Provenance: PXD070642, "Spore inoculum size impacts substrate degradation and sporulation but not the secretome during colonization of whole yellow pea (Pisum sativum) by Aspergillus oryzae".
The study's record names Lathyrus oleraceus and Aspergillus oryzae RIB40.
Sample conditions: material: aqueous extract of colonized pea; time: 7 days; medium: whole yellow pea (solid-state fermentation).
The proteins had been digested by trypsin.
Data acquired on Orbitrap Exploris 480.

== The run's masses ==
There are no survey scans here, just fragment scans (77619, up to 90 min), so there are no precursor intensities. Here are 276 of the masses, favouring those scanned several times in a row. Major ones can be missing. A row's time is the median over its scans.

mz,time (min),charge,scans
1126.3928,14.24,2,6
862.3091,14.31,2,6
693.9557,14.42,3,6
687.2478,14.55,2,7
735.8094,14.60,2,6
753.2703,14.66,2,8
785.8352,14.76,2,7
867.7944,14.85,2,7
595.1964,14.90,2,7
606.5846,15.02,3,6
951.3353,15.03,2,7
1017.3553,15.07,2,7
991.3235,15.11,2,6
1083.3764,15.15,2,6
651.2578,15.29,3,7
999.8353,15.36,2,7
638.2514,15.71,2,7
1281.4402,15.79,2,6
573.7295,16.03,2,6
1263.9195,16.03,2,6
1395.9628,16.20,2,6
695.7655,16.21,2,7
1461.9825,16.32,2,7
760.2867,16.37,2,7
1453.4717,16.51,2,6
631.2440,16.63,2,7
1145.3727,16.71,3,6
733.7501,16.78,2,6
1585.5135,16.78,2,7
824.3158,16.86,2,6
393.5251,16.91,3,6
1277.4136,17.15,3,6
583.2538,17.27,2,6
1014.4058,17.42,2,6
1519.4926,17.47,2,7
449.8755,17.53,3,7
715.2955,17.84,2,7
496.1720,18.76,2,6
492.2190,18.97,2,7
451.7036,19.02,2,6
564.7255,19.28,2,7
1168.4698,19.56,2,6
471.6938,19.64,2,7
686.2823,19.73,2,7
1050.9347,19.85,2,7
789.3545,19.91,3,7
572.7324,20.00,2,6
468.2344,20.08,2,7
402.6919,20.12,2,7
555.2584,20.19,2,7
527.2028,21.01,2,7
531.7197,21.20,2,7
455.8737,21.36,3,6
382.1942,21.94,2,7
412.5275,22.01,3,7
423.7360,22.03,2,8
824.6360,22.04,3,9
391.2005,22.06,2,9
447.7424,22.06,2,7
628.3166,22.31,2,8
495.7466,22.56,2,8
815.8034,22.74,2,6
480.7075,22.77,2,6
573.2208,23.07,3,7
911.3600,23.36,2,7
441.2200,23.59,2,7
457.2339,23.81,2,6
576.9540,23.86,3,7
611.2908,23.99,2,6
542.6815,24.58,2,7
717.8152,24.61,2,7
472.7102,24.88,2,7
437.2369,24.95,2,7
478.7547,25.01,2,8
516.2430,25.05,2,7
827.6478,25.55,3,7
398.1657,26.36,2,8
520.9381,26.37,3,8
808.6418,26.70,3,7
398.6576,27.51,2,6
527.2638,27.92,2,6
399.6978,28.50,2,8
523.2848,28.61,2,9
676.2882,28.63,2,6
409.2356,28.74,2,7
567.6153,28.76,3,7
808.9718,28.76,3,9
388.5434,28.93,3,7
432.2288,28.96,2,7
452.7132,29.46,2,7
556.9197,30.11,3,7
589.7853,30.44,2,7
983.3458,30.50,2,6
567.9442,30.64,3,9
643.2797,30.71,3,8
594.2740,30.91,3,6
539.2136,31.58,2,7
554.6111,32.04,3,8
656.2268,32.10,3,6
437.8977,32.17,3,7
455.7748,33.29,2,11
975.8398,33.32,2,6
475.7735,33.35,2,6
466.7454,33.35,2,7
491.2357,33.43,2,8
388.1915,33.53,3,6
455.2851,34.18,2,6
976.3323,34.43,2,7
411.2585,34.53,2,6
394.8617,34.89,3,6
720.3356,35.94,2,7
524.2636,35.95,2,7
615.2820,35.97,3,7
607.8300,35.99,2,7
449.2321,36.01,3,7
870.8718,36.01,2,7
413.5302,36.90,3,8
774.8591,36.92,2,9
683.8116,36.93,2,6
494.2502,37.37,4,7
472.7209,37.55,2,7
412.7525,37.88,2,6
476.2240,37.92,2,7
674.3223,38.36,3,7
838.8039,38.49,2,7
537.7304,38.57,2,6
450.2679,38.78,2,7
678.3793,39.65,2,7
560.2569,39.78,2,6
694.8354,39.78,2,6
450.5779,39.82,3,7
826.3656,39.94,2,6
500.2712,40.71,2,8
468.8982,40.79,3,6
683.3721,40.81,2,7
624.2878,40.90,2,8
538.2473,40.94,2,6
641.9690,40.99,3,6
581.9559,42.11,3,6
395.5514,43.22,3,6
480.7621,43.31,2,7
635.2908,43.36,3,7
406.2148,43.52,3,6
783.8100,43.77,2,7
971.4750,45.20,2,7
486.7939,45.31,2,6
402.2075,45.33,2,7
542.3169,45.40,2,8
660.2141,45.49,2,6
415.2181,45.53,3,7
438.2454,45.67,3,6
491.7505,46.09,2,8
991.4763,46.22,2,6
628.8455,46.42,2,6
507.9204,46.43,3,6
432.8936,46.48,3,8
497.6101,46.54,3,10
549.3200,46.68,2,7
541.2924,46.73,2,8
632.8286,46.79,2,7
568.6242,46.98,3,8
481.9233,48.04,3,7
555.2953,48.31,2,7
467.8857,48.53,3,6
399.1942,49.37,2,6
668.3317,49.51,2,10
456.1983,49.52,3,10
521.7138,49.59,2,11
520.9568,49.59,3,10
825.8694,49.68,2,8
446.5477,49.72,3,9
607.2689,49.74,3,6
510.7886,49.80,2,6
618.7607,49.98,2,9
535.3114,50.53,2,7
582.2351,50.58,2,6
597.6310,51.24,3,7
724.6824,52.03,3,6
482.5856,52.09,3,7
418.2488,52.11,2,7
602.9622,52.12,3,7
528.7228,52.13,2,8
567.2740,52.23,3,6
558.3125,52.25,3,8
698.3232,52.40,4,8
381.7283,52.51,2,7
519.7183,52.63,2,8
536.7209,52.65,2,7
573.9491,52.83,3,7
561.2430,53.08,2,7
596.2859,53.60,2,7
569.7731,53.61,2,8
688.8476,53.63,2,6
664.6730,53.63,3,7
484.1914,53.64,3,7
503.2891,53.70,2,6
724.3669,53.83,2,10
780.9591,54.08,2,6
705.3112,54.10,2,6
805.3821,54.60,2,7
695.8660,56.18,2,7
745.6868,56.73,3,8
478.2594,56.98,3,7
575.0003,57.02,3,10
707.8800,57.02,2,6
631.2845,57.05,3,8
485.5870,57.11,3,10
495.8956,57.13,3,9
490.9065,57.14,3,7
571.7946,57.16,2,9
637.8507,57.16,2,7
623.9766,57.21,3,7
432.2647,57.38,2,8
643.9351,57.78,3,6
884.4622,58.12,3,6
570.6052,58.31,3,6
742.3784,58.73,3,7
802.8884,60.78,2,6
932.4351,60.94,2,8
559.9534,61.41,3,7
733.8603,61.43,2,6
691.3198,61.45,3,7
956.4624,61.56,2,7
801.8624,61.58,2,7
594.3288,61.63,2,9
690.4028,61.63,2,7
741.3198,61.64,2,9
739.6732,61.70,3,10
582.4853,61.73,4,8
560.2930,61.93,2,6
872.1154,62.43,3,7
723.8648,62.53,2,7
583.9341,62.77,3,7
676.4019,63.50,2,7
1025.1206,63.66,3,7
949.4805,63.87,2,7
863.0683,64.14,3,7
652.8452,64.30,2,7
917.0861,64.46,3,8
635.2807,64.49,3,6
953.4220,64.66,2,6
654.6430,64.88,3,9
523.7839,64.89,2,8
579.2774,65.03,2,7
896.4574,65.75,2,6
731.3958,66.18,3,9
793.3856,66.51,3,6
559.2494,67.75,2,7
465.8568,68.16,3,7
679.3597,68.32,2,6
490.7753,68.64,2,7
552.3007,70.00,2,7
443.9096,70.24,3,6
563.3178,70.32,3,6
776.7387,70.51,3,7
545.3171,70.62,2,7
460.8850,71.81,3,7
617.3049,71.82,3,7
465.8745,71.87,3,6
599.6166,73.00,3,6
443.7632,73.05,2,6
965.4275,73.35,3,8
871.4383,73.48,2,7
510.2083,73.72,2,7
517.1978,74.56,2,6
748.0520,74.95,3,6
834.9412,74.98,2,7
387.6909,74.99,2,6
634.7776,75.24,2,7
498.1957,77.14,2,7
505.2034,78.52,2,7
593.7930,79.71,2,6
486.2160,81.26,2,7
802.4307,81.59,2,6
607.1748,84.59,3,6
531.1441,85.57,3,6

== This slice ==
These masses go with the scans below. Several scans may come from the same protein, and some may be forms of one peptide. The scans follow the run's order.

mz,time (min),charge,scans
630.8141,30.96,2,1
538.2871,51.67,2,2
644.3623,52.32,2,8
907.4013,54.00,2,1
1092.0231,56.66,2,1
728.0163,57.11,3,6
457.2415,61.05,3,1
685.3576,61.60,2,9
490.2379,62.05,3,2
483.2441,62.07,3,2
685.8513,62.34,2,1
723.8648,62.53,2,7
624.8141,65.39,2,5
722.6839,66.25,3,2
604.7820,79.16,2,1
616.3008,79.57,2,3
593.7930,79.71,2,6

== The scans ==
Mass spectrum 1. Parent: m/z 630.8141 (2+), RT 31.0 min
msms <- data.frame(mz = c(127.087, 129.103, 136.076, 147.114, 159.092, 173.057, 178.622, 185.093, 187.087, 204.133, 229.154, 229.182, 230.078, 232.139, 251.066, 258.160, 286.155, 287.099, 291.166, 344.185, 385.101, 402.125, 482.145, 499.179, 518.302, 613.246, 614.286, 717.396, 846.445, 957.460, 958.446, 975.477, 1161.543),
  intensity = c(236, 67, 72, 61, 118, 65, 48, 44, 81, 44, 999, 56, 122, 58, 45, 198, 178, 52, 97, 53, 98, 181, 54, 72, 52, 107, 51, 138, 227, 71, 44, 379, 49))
What each peak is: {"y1": 147.114, "y2": 204.133, "y3": 291.166, "y5": 518.302, "y7": 717.396, "y8": 846.445, "y9": 975.477, "y10": 1161.543, "b2": 286.155, "y1-H2O": 129.103, "y9-H2O": 957.460, "y9-NH3": 958.446, "a2": 258.160, "Imm-W": 159.092}
Possible sequences: {"VWEEAQQVSGK": "high, 99%"}
From: Catalase B (catB, Q877A8)

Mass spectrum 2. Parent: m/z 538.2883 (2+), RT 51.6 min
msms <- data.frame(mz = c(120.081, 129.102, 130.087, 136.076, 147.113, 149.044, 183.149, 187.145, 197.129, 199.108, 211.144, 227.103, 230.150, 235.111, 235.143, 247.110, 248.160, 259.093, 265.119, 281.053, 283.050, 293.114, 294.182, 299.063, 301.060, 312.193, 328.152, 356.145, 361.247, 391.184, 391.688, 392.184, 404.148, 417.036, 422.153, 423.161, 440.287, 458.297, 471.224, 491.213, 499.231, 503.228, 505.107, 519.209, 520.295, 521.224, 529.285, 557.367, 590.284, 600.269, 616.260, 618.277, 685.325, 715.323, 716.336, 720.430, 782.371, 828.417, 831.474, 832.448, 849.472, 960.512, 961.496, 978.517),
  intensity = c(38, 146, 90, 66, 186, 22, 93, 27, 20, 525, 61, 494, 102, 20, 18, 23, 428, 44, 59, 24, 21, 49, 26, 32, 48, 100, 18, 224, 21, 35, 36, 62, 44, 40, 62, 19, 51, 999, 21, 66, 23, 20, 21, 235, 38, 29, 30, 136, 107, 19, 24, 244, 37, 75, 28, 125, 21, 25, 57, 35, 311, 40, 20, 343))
What each peak is: {"y1": 147.113, "y2": 248.160, "y3": 361.247, "y4": 458.297, "y5": 557.367, "y6": 720.430, "y7": 849.472, "y8": 978.517, "b2": 227.103, "b3": 356.145, "b4": 519.209, "b5": 618.277, "b6": 715.323, "b7": 828.417, "y1-H2O": 129.102, "y1-NH3": 130.087, "y2-H2O": 230.150, "y4-H2O": 440.287, "y7-NH3": 832.448, "y8-H2O": 960.512, "y8-NH3": 961.496, "b5-H2O": 600.269, "a2": 199.108, "a3": 328.152, "a4": 491.213, "a5": 590.284, "precursor-H2O++": 529.285, "int PI-CO": 183.149, "int VP": 197.129, "int PI": 211.144, "int EE": 259.093, "int EY-CO": 265.119, "int EY": 293.114, "int PIT-H2O": 294.182, "int PIT": 312.193, "int EYV": 392.184, "int EEY-H2O": 404.148, "int EEY": 422.153, "int EEYV": 521.224, "Imm-Y": 136.076}
Possible sequences: {"PEEYVPITK": "high, 99%"}
From: Catalase B (catB, Q877A8)

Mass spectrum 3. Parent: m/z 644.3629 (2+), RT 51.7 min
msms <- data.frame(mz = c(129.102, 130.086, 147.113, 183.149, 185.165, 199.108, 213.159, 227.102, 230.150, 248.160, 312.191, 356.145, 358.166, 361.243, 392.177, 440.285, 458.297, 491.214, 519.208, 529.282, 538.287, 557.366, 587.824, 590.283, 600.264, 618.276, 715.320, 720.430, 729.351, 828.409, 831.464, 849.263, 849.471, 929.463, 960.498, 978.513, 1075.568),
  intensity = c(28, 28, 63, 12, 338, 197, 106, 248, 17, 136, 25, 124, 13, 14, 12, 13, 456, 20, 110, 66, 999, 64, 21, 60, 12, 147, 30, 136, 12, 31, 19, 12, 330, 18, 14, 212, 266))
Relative to scan 2, this peptide measures about 212.15 Da heavier. Recurring here: that scan's y1, y2, y3, y4, y5, y6, y7 and y8.
What each peak is: {"y1": 147.113, "y2": 248.160, "y3": 361.243, "y4": 458.297, "y5": 557.366, "y6": 720.430, "y7": 849.471, "y8": 978.513, "y9": 1075.568, "y9++": 538.287, "y10++": 587.824, "b2": 213.159, "y1-H2O": 129.102, "y1-NH3": 130.086, "y2-H2O": 230.150, "y4-H2O": 440.285, "y7-H2O": 831.464, "y8-H2O": 960.498, "y9-H2O++": 529.282, "a2": 185.165, "int PE-CO": 199.108, "int PE": 227.102, "int PIT": 312.191, "int PEE": 356.145, "int PEEY": 519.208, "int PEEYV": 618.276}
Possible sequences: {"IVPEEYVPITK": "high, 99%"}
From: Catalase B (catB, Q877A8)

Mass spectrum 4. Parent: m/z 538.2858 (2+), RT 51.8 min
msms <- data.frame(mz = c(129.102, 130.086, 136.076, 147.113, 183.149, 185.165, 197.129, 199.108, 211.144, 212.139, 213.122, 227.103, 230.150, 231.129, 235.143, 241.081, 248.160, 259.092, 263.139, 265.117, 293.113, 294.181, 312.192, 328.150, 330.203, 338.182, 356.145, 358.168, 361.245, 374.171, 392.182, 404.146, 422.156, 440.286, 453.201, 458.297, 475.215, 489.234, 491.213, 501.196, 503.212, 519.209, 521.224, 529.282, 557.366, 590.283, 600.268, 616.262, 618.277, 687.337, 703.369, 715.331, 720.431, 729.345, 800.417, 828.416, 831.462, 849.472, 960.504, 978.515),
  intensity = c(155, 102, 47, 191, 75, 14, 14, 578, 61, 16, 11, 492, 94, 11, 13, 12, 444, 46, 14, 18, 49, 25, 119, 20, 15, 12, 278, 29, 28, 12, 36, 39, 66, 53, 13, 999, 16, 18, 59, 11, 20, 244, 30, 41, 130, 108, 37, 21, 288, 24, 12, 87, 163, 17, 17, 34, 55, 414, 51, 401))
The same precursor as scan 2 and at about the same time. The peaks in common include scan 2's y1, y2, y3, y4, y5, y6, y7 and y8.
What each peak is: {"y1": 147.113, "y2": 248.160, "y3": 361.245, "y4": 458.297, "y5": 557.366, "y6": 720.431, "y7": 849.472, "y8": 978.515, "b2": 227.103, "b3": 356.145, "b4": 519.209, "b5": 618.277, "b6": 715.331, "b7": 828.416, "y1-H2O": 129.102, "y1-NH3": 130.086, "y2-H2O": 230.150, "y4-H2O": 440.286, "y7-H2O": 831.462, "y8-H2O": 960.504, "b4-H2O": 501.196, "b5-H2O": 600.268, "a2": 199.108, "a3": 328.150, "a4": 491.213, "a5": 590.283, "a6": 687.337, "a7": 800.417, "precursor-H2O++": 529.282, "int PI-CO": 183.149, "int VP": 197.129, "int PI": 211.144, "int YV-CO": 235.143, "int EE-H2O": 241.081, "int EE": 259.092, "int YV": 263.139, "int EY-CO": 265.117, "int EY": 293.113, "int PIT-H2O": 294.181, "int PIT": 312.192, "int EYV-H2O": 374.171, "int EYV": 392.182, "int EEY-H2O": 404.146, "int EEY": 422.156, "int EYVP": 489.234, "int EEYV": 521.224, "Imm-Y": 136.076}
Possible sequences: {"PEEYVPITK": "high, 99%"}
From: Catalase B (catB, Q877A8)

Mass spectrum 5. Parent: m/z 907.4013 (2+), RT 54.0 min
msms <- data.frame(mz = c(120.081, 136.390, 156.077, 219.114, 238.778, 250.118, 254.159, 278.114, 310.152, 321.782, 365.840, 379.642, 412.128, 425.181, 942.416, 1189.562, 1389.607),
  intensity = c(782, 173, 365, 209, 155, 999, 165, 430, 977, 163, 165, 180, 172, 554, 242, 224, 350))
What each peak is: {"y1": 156.077, "y3": 310.152, "y12": 1389.607, "b2": 278.114, "b3": 425.181, "y8-NH3": 942.416, "a2": 250.118, "int FA": 219.114, "Imm-F": 120.081}
Possible sequences: {"NYFAETEQVM(ox)FQPGH": "low, 55%"}
From: Catalase B (catB, Q877A8), if the peptide is right

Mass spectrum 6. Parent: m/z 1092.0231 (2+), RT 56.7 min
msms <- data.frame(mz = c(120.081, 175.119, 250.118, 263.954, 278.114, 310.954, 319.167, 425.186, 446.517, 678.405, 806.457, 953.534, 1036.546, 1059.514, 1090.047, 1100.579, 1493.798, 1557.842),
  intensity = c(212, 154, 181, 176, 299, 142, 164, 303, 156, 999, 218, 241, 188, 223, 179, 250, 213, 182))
What each peak is: {"y1": 175.119, "y6": 678.405, "y7": 806.457, "y8": 953.534, "y9": 1100.579, "b2": 278.114, "b3": 425.186, "y13-CH4SO": 1493.798, "a2": 250.118, "Imm-F": 120.081}
Possible sequences: {"NYFAETEQVM(ox)FQPGHIVR as its M+1 isotope": "fairly high, 90%"}
From: Catalase B (catB, Q877A8)

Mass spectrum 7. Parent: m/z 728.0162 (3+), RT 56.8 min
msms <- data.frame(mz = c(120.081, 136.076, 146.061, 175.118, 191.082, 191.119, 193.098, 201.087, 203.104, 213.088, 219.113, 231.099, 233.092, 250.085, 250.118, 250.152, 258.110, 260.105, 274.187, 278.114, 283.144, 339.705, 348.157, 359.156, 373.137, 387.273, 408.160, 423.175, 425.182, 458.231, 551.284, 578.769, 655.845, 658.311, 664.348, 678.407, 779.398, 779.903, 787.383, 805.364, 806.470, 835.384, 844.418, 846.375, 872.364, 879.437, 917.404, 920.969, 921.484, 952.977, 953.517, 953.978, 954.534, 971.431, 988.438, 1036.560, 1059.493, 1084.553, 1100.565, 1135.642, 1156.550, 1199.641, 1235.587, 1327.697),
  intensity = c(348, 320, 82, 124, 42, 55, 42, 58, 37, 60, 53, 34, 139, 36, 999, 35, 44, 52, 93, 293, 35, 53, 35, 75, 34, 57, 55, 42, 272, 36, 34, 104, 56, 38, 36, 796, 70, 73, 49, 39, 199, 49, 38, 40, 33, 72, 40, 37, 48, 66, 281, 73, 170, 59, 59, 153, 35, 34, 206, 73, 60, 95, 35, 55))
What each peak is: {"y1": 175.118, "y2": 274.187, "y3": 387.273, "y6": 678.407, "y6++": 339.705, "y7": 806.470, "y8": 953.517, "y9": 1100.565, "y10": 1199.641, "y11": 1327.697, "y11++": 664.348, "y13++": 779.398, "y15++": 879.437, "y16++": 952.977, "b2": 278.114, "b3": 425.182, "y10-CH4SO": 1135.642, "y11-NH3++": 655.845, "y16-CH4SO++": 920.969, "b2-H2O": 260.105, "b3-NH3": 408.160, "a2": 250.118, "int FA-CO": 191.119, "int AE": 201.087, "int ET-CO": 203.104, "int ET-H2O": 213.088, "int FA": 219.113, "int ET": 231.099, "int EQ": 258.110, "int FAE": 348.157, "int TEQ": 359.156, "Imm-F": 120.081, "Imm-Y": 136.076, "y13++ iso1": 779.903}
Possible sequences: {"NYFAETEQVM(ox)FQPGHIVR": "high, 99%"}
From: Catalase B (catB, Q877A8)

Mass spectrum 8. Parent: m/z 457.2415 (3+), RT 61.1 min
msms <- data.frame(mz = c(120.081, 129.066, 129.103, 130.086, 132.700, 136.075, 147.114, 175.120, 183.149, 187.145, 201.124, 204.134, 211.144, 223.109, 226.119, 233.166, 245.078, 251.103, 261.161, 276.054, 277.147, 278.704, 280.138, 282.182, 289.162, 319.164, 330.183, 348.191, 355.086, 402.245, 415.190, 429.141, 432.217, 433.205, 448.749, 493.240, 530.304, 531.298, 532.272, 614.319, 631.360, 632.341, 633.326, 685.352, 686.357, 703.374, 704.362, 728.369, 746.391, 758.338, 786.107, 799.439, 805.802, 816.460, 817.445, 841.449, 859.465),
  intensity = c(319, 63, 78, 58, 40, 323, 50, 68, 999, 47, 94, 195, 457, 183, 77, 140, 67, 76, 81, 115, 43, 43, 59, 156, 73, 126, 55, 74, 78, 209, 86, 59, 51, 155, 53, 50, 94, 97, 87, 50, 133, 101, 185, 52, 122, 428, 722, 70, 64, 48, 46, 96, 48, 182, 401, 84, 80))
What each peak is: {"y1": 175.120, "y2": 289.162, "y3": 402.245, "y4": 530.304, "y5": 631.360, "y6": 746.391, "y7": 859.465, "b2": 261.161, "b3": 348.191, "y5-NH3": 614.319, "y6-H2O": 728.369, "y7-H2O": 841.449, "b3-H2O": 330.183, "b4-H2O": 493.240, "a2": 233.166, "Imm-F": 120.081, "Imm-Y": 136.075}
Possible sequences: {"LFSYLDTQLNR": "high, 99%"}
From: Catalase B (catB, Q877A8)

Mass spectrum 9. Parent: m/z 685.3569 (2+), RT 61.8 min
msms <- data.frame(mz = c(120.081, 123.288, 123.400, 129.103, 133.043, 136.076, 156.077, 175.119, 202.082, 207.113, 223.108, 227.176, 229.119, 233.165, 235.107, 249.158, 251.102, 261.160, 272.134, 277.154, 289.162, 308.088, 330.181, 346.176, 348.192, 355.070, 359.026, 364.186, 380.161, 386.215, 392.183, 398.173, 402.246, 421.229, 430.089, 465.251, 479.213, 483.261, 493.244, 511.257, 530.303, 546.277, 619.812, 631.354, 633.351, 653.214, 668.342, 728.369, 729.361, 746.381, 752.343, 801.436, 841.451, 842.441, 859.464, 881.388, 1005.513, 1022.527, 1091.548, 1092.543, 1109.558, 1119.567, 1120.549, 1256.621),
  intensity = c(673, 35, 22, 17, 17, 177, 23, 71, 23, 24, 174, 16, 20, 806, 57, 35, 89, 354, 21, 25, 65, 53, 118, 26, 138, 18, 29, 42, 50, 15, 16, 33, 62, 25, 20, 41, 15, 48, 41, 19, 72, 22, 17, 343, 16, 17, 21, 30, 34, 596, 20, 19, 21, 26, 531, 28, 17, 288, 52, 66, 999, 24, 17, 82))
The same neutral mass as scan 8, in a different charge state. The peaks in common include scan 8's b3, y1, y2, y3, y4, y5, y6 and y7.
What each peak is: {"y1": 175.119, "y2": 289.162, "y3": 402.246, "y4": 530.303, "y5": 631.354, "y6": 746.381, "y7": 859.464, "y8": 1022.527, "y9": 1109.558, "y10": 1256.621, "b2": 261.160, "b3": 348.192, "b4": 511.257, "y2-NH3": 272.134, "y6-H2O": 728.369, "y7-H2O": 841.451, "y7-NH3": 842.441, "y7-H2O++": 421.229, "y9-H2O": 1091.548, "y9-H2O++": 546.277, "y10-H2O++": 619.812, "b3-H2O": 330.181, "b4-H2O": 493.244, "a2": 233.165, "a4": 483.261, "int FS-CO": 207.113, "int SY-CO": 223.108, "int LD": 229.119, "int FS": 235.107, "int YL-CO": 249.158, "int SY": 251.102, "int YL": 277.154, "int SYL-H2O": 346.176, "int SYL": 364.186, "int FSY-H2O": 380.161, "int YLD": 392.183, "int FSY": 398.173, "int SYLD": 479.213, "Imm-F": 120.081, "Imm-Y": 136.076, "y9-H2O iso1": 1092.543}
Possible sequences: {"LFSYLDTQLNR": "high, 99%"}
From: Catalase B (catB, Q877A8)

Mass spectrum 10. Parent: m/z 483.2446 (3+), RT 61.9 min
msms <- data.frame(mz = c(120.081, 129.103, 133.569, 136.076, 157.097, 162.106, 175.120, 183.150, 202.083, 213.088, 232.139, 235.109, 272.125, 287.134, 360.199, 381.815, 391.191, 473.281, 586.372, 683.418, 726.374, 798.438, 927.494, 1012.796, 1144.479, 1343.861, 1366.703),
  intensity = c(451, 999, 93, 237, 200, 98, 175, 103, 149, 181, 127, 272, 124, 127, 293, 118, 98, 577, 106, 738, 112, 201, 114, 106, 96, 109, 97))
What each peak is: {"y1": 175.120, "y2": 232.139, "y3": 360.199, "y4": 473.281, "y5": 586.372, "y6": 683.418, "y7": 798.438, "y8": 927.494, "b2": 157.097, "b3": 272.125, "a2": 129.103, "int DP": 213.088, "Imm-F": 120.081}
Possible sequences: {"GVDFTEDPLLQGR as its M+1 isotope": "high, 99%"}
From: Catalase B (catB, Q877A8)

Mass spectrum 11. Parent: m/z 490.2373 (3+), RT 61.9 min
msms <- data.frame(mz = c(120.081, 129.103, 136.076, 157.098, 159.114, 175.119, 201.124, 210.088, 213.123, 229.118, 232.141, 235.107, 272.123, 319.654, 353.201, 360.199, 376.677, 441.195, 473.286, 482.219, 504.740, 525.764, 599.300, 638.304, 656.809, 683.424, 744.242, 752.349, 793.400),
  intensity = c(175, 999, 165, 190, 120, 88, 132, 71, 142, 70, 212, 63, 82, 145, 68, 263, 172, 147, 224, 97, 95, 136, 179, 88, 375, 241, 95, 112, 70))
What each peak is: {"y1": 175.119, "y2": 232.141, "y3": 360.199, "y4": 473.286, "y6": 683.424, "y9++": 525.764, "y10++": 599.300, "y11++": 656.809, "b2": 157.098, "b3": 272.123, "a2": 129.103, "Imm-F": 120.081}
Possible sequences: {"GVDFTEDPLLQGR + a sodium ion in place of a proton (+21.982 Da) (site open)": "fairly high, 90%"}
From: Catalase B (catB, Q877A8)

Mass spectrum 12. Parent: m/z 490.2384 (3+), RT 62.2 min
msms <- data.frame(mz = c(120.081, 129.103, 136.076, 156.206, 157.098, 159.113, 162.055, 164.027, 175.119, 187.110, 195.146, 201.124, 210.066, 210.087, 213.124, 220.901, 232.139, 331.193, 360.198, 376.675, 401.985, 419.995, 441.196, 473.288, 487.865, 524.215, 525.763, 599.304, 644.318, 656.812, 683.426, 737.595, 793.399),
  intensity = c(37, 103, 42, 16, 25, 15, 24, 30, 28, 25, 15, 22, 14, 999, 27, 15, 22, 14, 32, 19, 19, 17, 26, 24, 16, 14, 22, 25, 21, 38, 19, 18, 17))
The same precursor as scan 11 and at about the same time. The peaks in common include scan 11's y1, y2, y3, y4, y6, y9++, y10++ and y11++.
What each peak is: {"y1": 175.119, "y2": 232.139, "y3": 360.198, "y4": 473.288, "y6": 683.426, "y9++": 525.763, "y10++": 599.304, "y11++": 656.812, "b2": 157.098, "a2": 129.103, "Imm-F": 120.081}
Possible sequences: {"GVDFTEDPLLQGR and a sodium ion in place of a proton (+21.982 Da), position not fixed by the fragments": "fairly high, 90%"}
From: Catalase B (catB, Q877A8)

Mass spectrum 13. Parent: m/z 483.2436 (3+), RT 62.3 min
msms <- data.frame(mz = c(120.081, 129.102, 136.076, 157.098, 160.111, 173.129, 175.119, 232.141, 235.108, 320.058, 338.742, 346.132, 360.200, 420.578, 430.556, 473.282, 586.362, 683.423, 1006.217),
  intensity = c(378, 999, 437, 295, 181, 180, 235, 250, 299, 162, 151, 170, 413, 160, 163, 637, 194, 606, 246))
What each peak is: {"y1": 175.119, "y2": 232.141, "y3": 360.200, "y4": 473.282, "y5": 586.362, "y6": 683.423, "b2": 157.098, "a2": 129.102, "Imm-F": 120.081}
Possible sequences: {"GVDFTEDPLLQGR as its M+1 isotope": "high, 99%"}
From: Catalase B (catB, Q877A8)

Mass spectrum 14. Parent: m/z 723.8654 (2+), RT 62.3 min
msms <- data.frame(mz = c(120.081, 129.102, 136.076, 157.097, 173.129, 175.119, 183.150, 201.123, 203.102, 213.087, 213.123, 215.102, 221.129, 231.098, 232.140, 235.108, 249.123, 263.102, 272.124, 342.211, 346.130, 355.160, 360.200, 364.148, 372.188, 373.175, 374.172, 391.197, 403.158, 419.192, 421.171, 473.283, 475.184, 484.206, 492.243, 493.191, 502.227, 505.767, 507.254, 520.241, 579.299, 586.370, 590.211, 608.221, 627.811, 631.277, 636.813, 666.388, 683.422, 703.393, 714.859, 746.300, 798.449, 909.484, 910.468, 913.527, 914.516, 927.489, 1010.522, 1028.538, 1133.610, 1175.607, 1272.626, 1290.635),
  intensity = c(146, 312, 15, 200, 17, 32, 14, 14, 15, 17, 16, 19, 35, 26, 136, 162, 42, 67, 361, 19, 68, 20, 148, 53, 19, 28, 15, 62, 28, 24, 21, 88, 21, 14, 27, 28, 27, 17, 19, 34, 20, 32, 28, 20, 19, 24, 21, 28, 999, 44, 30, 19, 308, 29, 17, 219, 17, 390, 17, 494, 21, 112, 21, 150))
Relative to scan 11, this peptide measures about 21.97 Da lighter. Shared peaks include scan 11's b2, b3, y1, y2, y3, y4 and y6.
What each peak is: {"y1": 175.119, "y2": 232.140, "y3": 360.200, "y4": 473.283, "y5": 586.370, "y6": 683.422, "y6++": 342.211, "y7": 798.449, "y8": 927.489, "y9": 1028.538, "y10": 1175.607, "y11": 1290.635, "b2": 157.097, "b3": 272.124, "b4": 419.192, "b5": 520.241, "y6-NH3": 666.388, "y8-H2O": 909.484, "y8-NH3": 910.468, "y9-H2O": 1010.522, "y9-H2O++": 505.767, "y10-H2O++": 579.299, "y11-H2O++": 636.813, "b5-H2O": 502.227, "b6-H2O": 631.277, "b7-H2O": 746.300, "a2": 129.102, "a4": 391.197, "a5": 492.243, "precursor-H2O++": 714.859, "int TE-CO": 203.102, "int DP": 213.087, "int VD": 215.102, "int FT-CO": 221.129, "int TE": 231.098, "int DF-CO": 235.108, "int FT": 249.123, "int DF": 263.102, "int DFT": 364.148, "int DFTE": 493.191, "Imm-F": 120.081}
Possible sequences: {"GVDFTEDPLLQGR": "high, 99%"}
From: Catalase B (catB, Q877A8)

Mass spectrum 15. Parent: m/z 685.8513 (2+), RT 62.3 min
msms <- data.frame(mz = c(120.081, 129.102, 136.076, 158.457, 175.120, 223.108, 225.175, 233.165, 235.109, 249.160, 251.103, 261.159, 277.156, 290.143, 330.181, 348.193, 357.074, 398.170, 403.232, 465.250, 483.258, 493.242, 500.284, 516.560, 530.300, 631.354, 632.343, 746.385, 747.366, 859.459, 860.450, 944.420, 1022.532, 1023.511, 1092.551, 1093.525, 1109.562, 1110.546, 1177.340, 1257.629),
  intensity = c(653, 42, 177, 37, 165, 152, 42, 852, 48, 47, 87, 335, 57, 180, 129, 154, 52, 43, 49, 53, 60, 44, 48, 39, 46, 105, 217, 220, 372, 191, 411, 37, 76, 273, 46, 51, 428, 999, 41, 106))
Compared with scan 8, the neutral mass is about 0.99 Da heavier. Shared peaks include scan 8's b2, b3 and y1. Moved by the same mass: that scan's y2 to 290.143, y3 to 403.232, y5 to 632.343, y6 to 747.366, y7 to 860.450.
What each peak is: {"y1": 175.120, "y2": 290.143, "y3": 403.232, "y5": 632.343, "y6": 747.366, "y7": 860.450, "y8": 1023.511, "y9": 1110.546, "b2": 261.159, "b3": 348.193, "y9-NH3": 1093.525, "b3-H2O": 330.181, "b4-H2O": 493.242, "a2": 233.165, "int SY-CO": 223.108, "int FS": 235.109, "int YL-CO": 249.160, "int SY": 251.103, "int YL": 277.156, "int FSY": 398.170, "Imm-F": 120.081, "Imm-Y": 136.076}
Possible sequences: {"LFSYLDTQLN(deam)R": "high, 99%"}
From: Catalase B (catB, Q877A8)

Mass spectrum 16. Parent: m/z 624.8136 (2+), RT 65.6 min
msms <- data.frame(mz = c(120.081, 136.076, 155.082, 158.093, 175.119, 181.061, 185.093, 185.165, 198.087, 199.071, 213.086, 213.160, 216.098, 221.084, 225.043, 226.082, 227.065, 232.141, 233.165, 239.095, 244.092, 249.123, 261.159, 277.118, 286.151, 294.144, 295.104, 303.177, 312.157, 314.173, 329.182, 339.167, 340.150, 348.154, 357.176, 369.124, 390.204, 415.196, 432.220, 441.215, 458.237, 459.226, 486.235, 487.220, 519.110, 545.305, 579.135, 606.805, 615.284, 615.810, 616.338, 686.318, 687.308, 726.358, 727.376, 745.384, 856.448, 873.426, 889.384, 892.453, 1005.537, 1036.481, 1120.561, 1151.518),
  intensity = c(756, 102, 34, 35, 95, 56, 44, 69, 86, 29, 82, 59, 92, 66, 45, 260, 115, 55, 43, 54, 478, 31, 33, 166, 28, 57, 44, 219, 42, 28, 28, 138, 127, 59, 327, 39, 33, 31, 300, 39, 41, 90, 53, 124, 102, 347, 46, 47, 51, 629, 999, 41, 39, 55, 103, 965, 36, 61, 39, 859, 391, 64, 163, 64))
What each peak is: {"y1": 175.119, "y2": 232.141, "y3": 303.177, "y4": 432.220, "y5": 545.305, "y6": 616.338, "y7": 745.384, "y8": 892.453, "y9": 1005.537, "y10": 1120.561, "b2": 244.092, "b3": 357.176, "y1-NH3": 158.093, "y3-NH3": 286.151, "y4-NH3": 415.196, "y7-H2O": 727.376, "b2-H2O": 226.082, "b2-NH3": 227.065, "b3-H2O": 339.167, "b3-NH3": 340.150, "b4-H2O": 486.235, "b4-NH3": 487.220, "b6-H2O": 686.318, "a2": 216.098, "a3": 329.182, "precursor-H2O++": 615.810, "int LF-CO": 233.165, "int FE-CO": 249.123, "int LF": 261.159, "int FE": 277.118, "int EAI": 314.173, "int FEA": 348.154, "int LFE": 390.204, "Imm-F": 120.081}
Possible sequences: {"QDLFEAIEAGR": "high, 99%"}
From: Catalase B (catB, Q877A8)

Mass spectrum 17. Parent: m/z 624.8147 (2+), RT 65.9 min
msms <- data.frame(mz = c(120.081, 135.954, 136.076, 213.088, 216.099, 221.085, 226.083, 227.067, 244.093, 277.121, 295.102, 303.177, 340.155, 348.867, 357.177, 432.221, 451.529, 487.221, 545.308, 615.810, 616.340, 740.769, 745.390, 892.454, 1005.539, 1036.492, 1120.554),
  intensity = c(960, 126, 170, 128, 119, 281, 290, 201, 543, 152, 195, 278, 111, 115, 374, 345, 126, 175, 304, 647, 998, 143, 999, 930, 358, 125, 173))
The same precursor as scan 16 and at about the same time. Recurring here: that scan's y3, y4, y5, y6, y7, y8, y9 and y10.
What each peak is: {"y3": 303.177, "y4": 432.221, "y5": 545.308, "y6": 616.340, "y7": 745.390, "y8": 892.454, "y9": 1005.539, "y10": 1120.554, "b2": 244.093, "b3": 357.177, "b2-H2O": 226.083, "b2-NH3": 227.067, "b3-NH3": 340.155, "b4-NH3": 487.221, "a2": 216.099, "precursor-H2O++": 615.810, "int FE": 277.121, "Imm-F": 120.081}
Possible sequences: {"QDLFEAIEAGR": "high, 99%"}
From: Catalase B (catB, Q877A8)

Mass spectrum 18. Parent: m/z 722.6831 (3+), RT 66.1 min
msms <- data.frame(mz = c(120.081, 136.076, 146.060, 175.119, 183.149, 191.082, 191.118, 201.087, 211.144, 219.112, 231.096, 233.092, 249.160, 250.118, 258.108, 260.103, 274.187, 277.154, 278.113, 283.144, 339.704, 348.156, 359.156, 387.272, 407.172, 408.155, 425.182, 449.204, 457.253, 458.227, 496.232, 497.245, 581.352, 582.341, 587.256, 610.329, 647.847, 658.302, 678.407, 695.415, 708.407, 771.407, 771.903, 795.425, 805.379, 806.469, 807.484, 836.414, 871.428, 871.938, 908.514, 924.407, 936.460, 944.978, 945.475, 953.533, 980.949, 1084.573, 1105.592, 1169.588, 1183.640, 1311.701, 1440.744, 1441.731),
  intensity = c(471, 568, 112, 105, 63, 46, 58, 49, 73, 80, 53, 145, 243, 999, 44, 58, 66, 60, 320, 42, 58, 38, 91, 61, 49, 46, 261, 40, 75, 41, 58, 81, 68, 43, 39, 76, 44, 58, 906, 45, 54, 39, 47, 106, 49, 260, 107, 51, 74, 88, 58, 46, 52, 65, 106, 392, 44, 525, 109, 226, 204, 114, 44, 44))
Relative to scan 7, this peptide measures about 16.00 Da lighter. Shared peaks include scan 7's b3, y1, y2, y3, y6, y6++, y7 and y8. Shifted by that mass, divided by the ion's charge: that scan's y9 to 1084.573, y10 to 1183.640, y11 to 1311.701, y13++ to 771.407, y16++ to 944.978.
What each peak is: {"y1": 175.119, "y2": 274.187, "y3": 387.272, "y5": 581.352, "y6": 678.407, "y6++": 339.704, "y7": 806.469, "y8": 953.533, "y9": 1084.573, "y10": 1183.640, "y11": 1311.701, "y12": 1440.744, "y13++": 771.407, "y16++": 944.978, "b2": 278.113, "b3": 425.182, "y11-NH3++": 647.847, "y16-NH3++": 936.460, "b2-H2O": 260.103, "b3-H2O": 407.172, "b3-NH3": 408.155, "a2": 250.118, "int FA-CO": 191.118, "int AE": 201.087, "int FA": 219.112, "int ET": 231.096, "int EQ": 258.108, "int FAE": 348.156, "int TEQ": 359.156, "int FAET": 449.204, "int TEQV": 458.227, "Imm-F": 120.081, "Imm-Y": 136.076, "y13++ iso1": 771.903, "y16++ iso1": 945.475}
Possible sequences: {"NYFAETEQVMFQPGHIVR": "high, 99%"}
From: Catalase B (catB, Q877A8)

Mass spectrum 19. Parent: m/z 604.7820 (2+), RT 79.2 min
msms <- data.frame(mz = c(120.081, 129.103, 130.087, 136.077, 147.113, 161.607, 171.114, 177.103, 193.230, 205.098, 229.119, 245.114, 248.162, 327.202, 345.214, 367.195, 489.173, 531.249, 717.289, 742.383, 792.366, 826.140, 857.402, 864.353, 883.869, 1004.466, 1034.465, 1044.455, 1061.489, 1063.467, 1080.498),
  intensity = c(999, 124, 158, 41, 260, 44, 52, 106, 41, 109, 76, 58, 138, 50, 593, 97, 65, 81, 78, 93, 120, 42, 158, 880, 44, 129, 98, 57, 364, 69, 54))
What each peak is: {"y1": 147.113, "y2": 248.162, "y3": 345.214, "y6": 742.383, "y7": 857.402, "y8": 1004.466, "y9": 1061.489, "y9++": 531.249, "b2": 205.098, "b7": 864.353, "y1-H2O": 129.103, "y1-NH3": 130.087, "y3-H2O": 327.202, "b9-H2O": 1044.455, "a2": 177.103, "int DL": 229.119, "Imm-F": 120.081}
Possible sequences: {"FGFDLFDPTK with a sodium ion in place of a proton (+21.982 Da); the site is not settled": "fairly high, 90%"}
From: Catalase B (catB, Q877A8)

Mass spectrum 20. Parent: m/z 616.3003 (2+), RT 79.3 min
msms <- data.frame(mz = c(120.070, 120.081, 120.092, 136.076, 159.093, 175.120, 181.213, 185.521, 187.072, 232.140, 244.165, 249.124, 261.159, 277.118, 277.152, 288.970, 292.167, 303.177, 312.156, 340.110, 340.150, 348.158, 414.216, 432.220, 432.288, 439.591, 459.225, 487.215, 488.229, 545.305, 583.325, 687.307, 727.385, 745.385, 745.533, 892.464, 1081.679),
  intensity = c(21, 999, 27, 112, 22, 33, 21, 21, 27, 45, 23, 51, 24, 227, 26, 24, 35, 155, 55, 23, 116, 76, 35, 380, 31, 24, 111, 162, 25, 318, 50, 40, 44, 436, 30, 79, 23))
Compared with scan 16, the neutral mass is about 17.03 Da lighter. Shared peaks include scan 16's y1, y2, y3, y4, y5, y7 and y8. Shifted by that mass: scan 16's b3 to 340.150.
What each peak is: {"y1": 175.120, "y2": 232.140, "y3": 303.177, "y4": 432.220, "y5": 545.305, "y7": 745.385, "y8": 892.464, "b3": 340.150, "b4": 487.215, "b6": 687.307, "y4-H2O": 414.216, "y7-H2O": 727.385, "a3": 312.156, "a4": 459.225, "int FE-CO": 249.124, "int LF": 261.159, "int FE": 277.118, "int FEA": 348.158, "Imm-F": 120.081}
Possible sequences: {"(pyro)-QDLFEAIEAGR": "high, 99%"}
From: Catalase B (catB, Q877A8)

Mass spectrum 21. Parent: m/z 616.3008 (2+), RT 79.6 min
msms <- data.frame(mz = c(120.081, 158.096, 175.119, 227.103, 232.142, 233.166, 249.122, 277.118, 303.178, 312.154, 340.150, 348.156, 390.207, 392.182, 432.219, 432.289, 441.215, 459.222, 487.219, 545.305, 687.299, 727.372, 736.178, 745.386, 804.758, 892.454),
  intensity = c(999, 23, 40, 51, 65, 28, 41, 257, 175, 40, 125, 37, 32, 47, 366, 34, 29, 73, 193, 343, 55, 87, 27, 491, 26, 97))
Same precursor as scan 20 and at about the same time. Recurring here: that scan's b6, y1, y2, y3, y4, y5, y7 and y8.
What each peak is: {"y1": 175.119, "y2": 232.142, "y3": 303.178, "y4": 432.219, "y5": 545.305, "y7": 745.386, "y8": 892.454, "b3": 340.150, "b4": 487.219, "b6": 687.299, "y7-H2O": 727.372, "a3": 312.154, "a4": 459.222, "int FE-CO": 249.122, "int FE": 277.118, "int FEA": 348.156, "Imm-F": 120.081}
Possible sequences: {"(pyro)-QDLFEAIEAGR": "high, 99%"}
From: Catalase B (catB, Q877A8)

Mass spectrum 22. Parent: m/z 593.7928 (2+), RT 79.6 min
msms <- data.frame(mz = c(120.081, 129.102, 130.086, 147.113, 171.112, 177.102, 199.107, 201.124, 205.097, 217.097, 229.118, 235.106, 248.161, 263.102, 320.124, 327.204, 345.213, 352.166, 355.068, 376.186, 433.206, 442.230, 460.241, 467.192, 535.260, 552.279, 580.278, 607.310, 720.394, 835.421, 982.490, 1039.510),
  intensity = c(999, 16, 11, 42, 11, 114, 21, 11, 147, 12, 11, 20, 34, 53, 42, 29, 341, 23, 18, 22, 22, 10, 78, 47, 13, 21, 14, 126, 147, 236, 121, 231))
Against scan 19, this peptide measures about 21.98 Da lighter. Shared peaks include that scan's b2, y1, y2 and y3. Shifted by that mass: that scan's y6 to 720.394, y7 to 835.421, y8 to 982.490, y9 to 1039.510.
What each peak is: {"y1": 147.113, "y2": 248.161, "y3": 345.213, "y4": 460.241, "y5": 607.310, "y6": 720.394, "y7": 835.421, "y8": 982.490, "y9": 1039.510, "b2": 205.097, "b3": 352.166, "b4": 467.192, "b5": 580.278, "y1-H2O": 129.102, "y1-NH3": 130.086, "y3-H2O": 327.204, "y4-H2O": 442.230, "a2": 177.102, "a5": 552.279, "int PT-CO": 171.112, "int PT": 199.107, "int DL-CO": 201.124, "int DL": 229.118, "int FD-CO": 235.106, "int FD": 263.102, "int GFD": 320.124, "int FDL": 376.186, "int GFDL": 433.206, "Imm-F": 120.081}
Possible sequences: {"FGFDLFDPTK": "high, 99%"}
From: Catalase B (catB, Q877A8)

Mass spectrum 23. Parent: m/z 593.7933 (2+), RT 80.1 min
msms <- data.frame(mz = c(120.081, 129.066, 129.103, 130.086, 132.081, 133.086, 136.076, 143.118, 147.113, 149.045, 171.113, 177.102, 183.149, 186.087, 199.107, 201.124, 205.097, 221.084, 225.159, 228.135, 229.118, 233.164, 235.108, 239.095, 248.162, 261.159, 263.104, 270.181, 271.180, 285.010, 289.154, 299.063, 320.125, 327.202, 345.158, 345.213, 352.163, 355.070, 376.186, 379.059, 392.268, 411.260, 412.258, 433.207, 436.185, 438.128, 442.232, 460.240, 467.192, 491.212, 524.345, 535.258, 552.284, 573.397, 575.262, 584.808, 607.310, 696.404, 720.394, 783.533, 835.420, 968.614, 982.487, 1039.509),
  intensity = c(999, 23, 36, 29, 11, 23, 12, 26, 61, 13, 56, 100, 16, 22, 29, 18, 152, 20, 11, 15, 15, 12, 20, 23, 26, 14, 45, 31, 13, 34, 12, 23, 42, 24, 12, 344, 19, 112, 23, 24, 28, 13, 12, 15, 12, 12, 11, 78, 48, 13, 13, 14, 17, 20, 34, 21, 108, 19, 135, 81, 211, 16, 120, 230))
The same precursor as scan 22 and at about the same time. The peaks in common include scan 22's y2, y3, y4, y5, y6, y7, y8 and y9.
What each peak is: {"y1": 147.113, "y2": 248.162, "y3": 345.213, "y4": 460.240, "y5": 607.310, "y6": 720.394, "y7": 835.420, "y8": 982.487, "y9": 1039.509, "b2": 205.097, "b3": 352.163, "b4": 467.192, "y1-H2O": 129.103, "y1-NH3": 130.086, "y3-H2O": 327.202, "y4-H2O": 442.232, "a2": 177.102, "int PT-CO": 171.113, "int PT": 199.107, "int DL-CO": 201.124, "int DL": 229.118, "int LF-CO": 233.164, "int FD-CO": 235.108, "int LF": 261.159, "int FD": 263.104, "int GFD": 320.125, "int FDL": 376.186, "int GFDL": 433.207, "int DLFD": 491.212, "Imm-F": 120.081}
Possible sequences: {"FGFDLFDPTK": "high, 99%"}
From: Catalase B (catB, Q877A8)

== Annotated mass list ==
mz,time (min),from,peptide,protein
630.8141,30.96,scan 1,VWEEAQQVSGK,catB
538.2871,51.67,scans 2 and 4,PEEYVPITK,catB
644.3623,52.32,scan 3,IVPEEYVPITK,catB
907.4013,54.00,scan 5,NYFAETEQVM(ox)FQPGH (uncertain),"catB, if the peptide is right"
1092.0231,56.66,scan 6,NYFAETEQVM(ox)FQPGHIVR as its M+1 isotope,catB
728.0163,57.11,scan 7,NYFAETEQVM(ox)FQPGHIVR,catB
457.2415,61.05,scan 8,LFSYLDTQLNR,catB
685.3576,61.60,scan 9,LFSYLDTQLNR,catB
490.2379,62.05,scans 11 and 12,GVDFTEDPLLQGR + a sodium ion in place of a proton (+21.982 Da) (site open),catB
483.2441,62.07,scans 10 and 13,GVDFTEDPLLQGR as its M+1 isotope,catB
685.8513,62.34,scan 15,LFSYLDTQLN(deam)R,catB
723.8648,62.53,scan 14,GVDFTEDPLLQGR,catB
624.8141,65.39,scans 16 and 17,QDLFEAIEAGR,catB
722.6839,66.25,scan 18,NYFAETEQVMFQPGHIVR,catB
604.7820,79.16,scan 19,"FGFDLFDPTK and a sodium ion in place of a proton (+21.982 Da), position not fixed by the fragments",catB
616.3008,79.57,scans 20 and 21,(pyro)-QDLFEAIEAGR,catB
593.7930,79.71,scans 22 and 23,FGFDLFDPTK,catB

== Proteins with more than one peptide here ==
- Scans 1, 2, 3, 4, 6, 7, 8, 9, 10, 11, 12, 13, 14, 15, 16, 17, 18, 19, 20, 21, 22 and 23: 8 peptides of Catalase B (catB, Q877A8). These scans cover residues 276-286, 293-303, 322-342 and 354-395 of its 725 residues. Scan 5 may belong here too.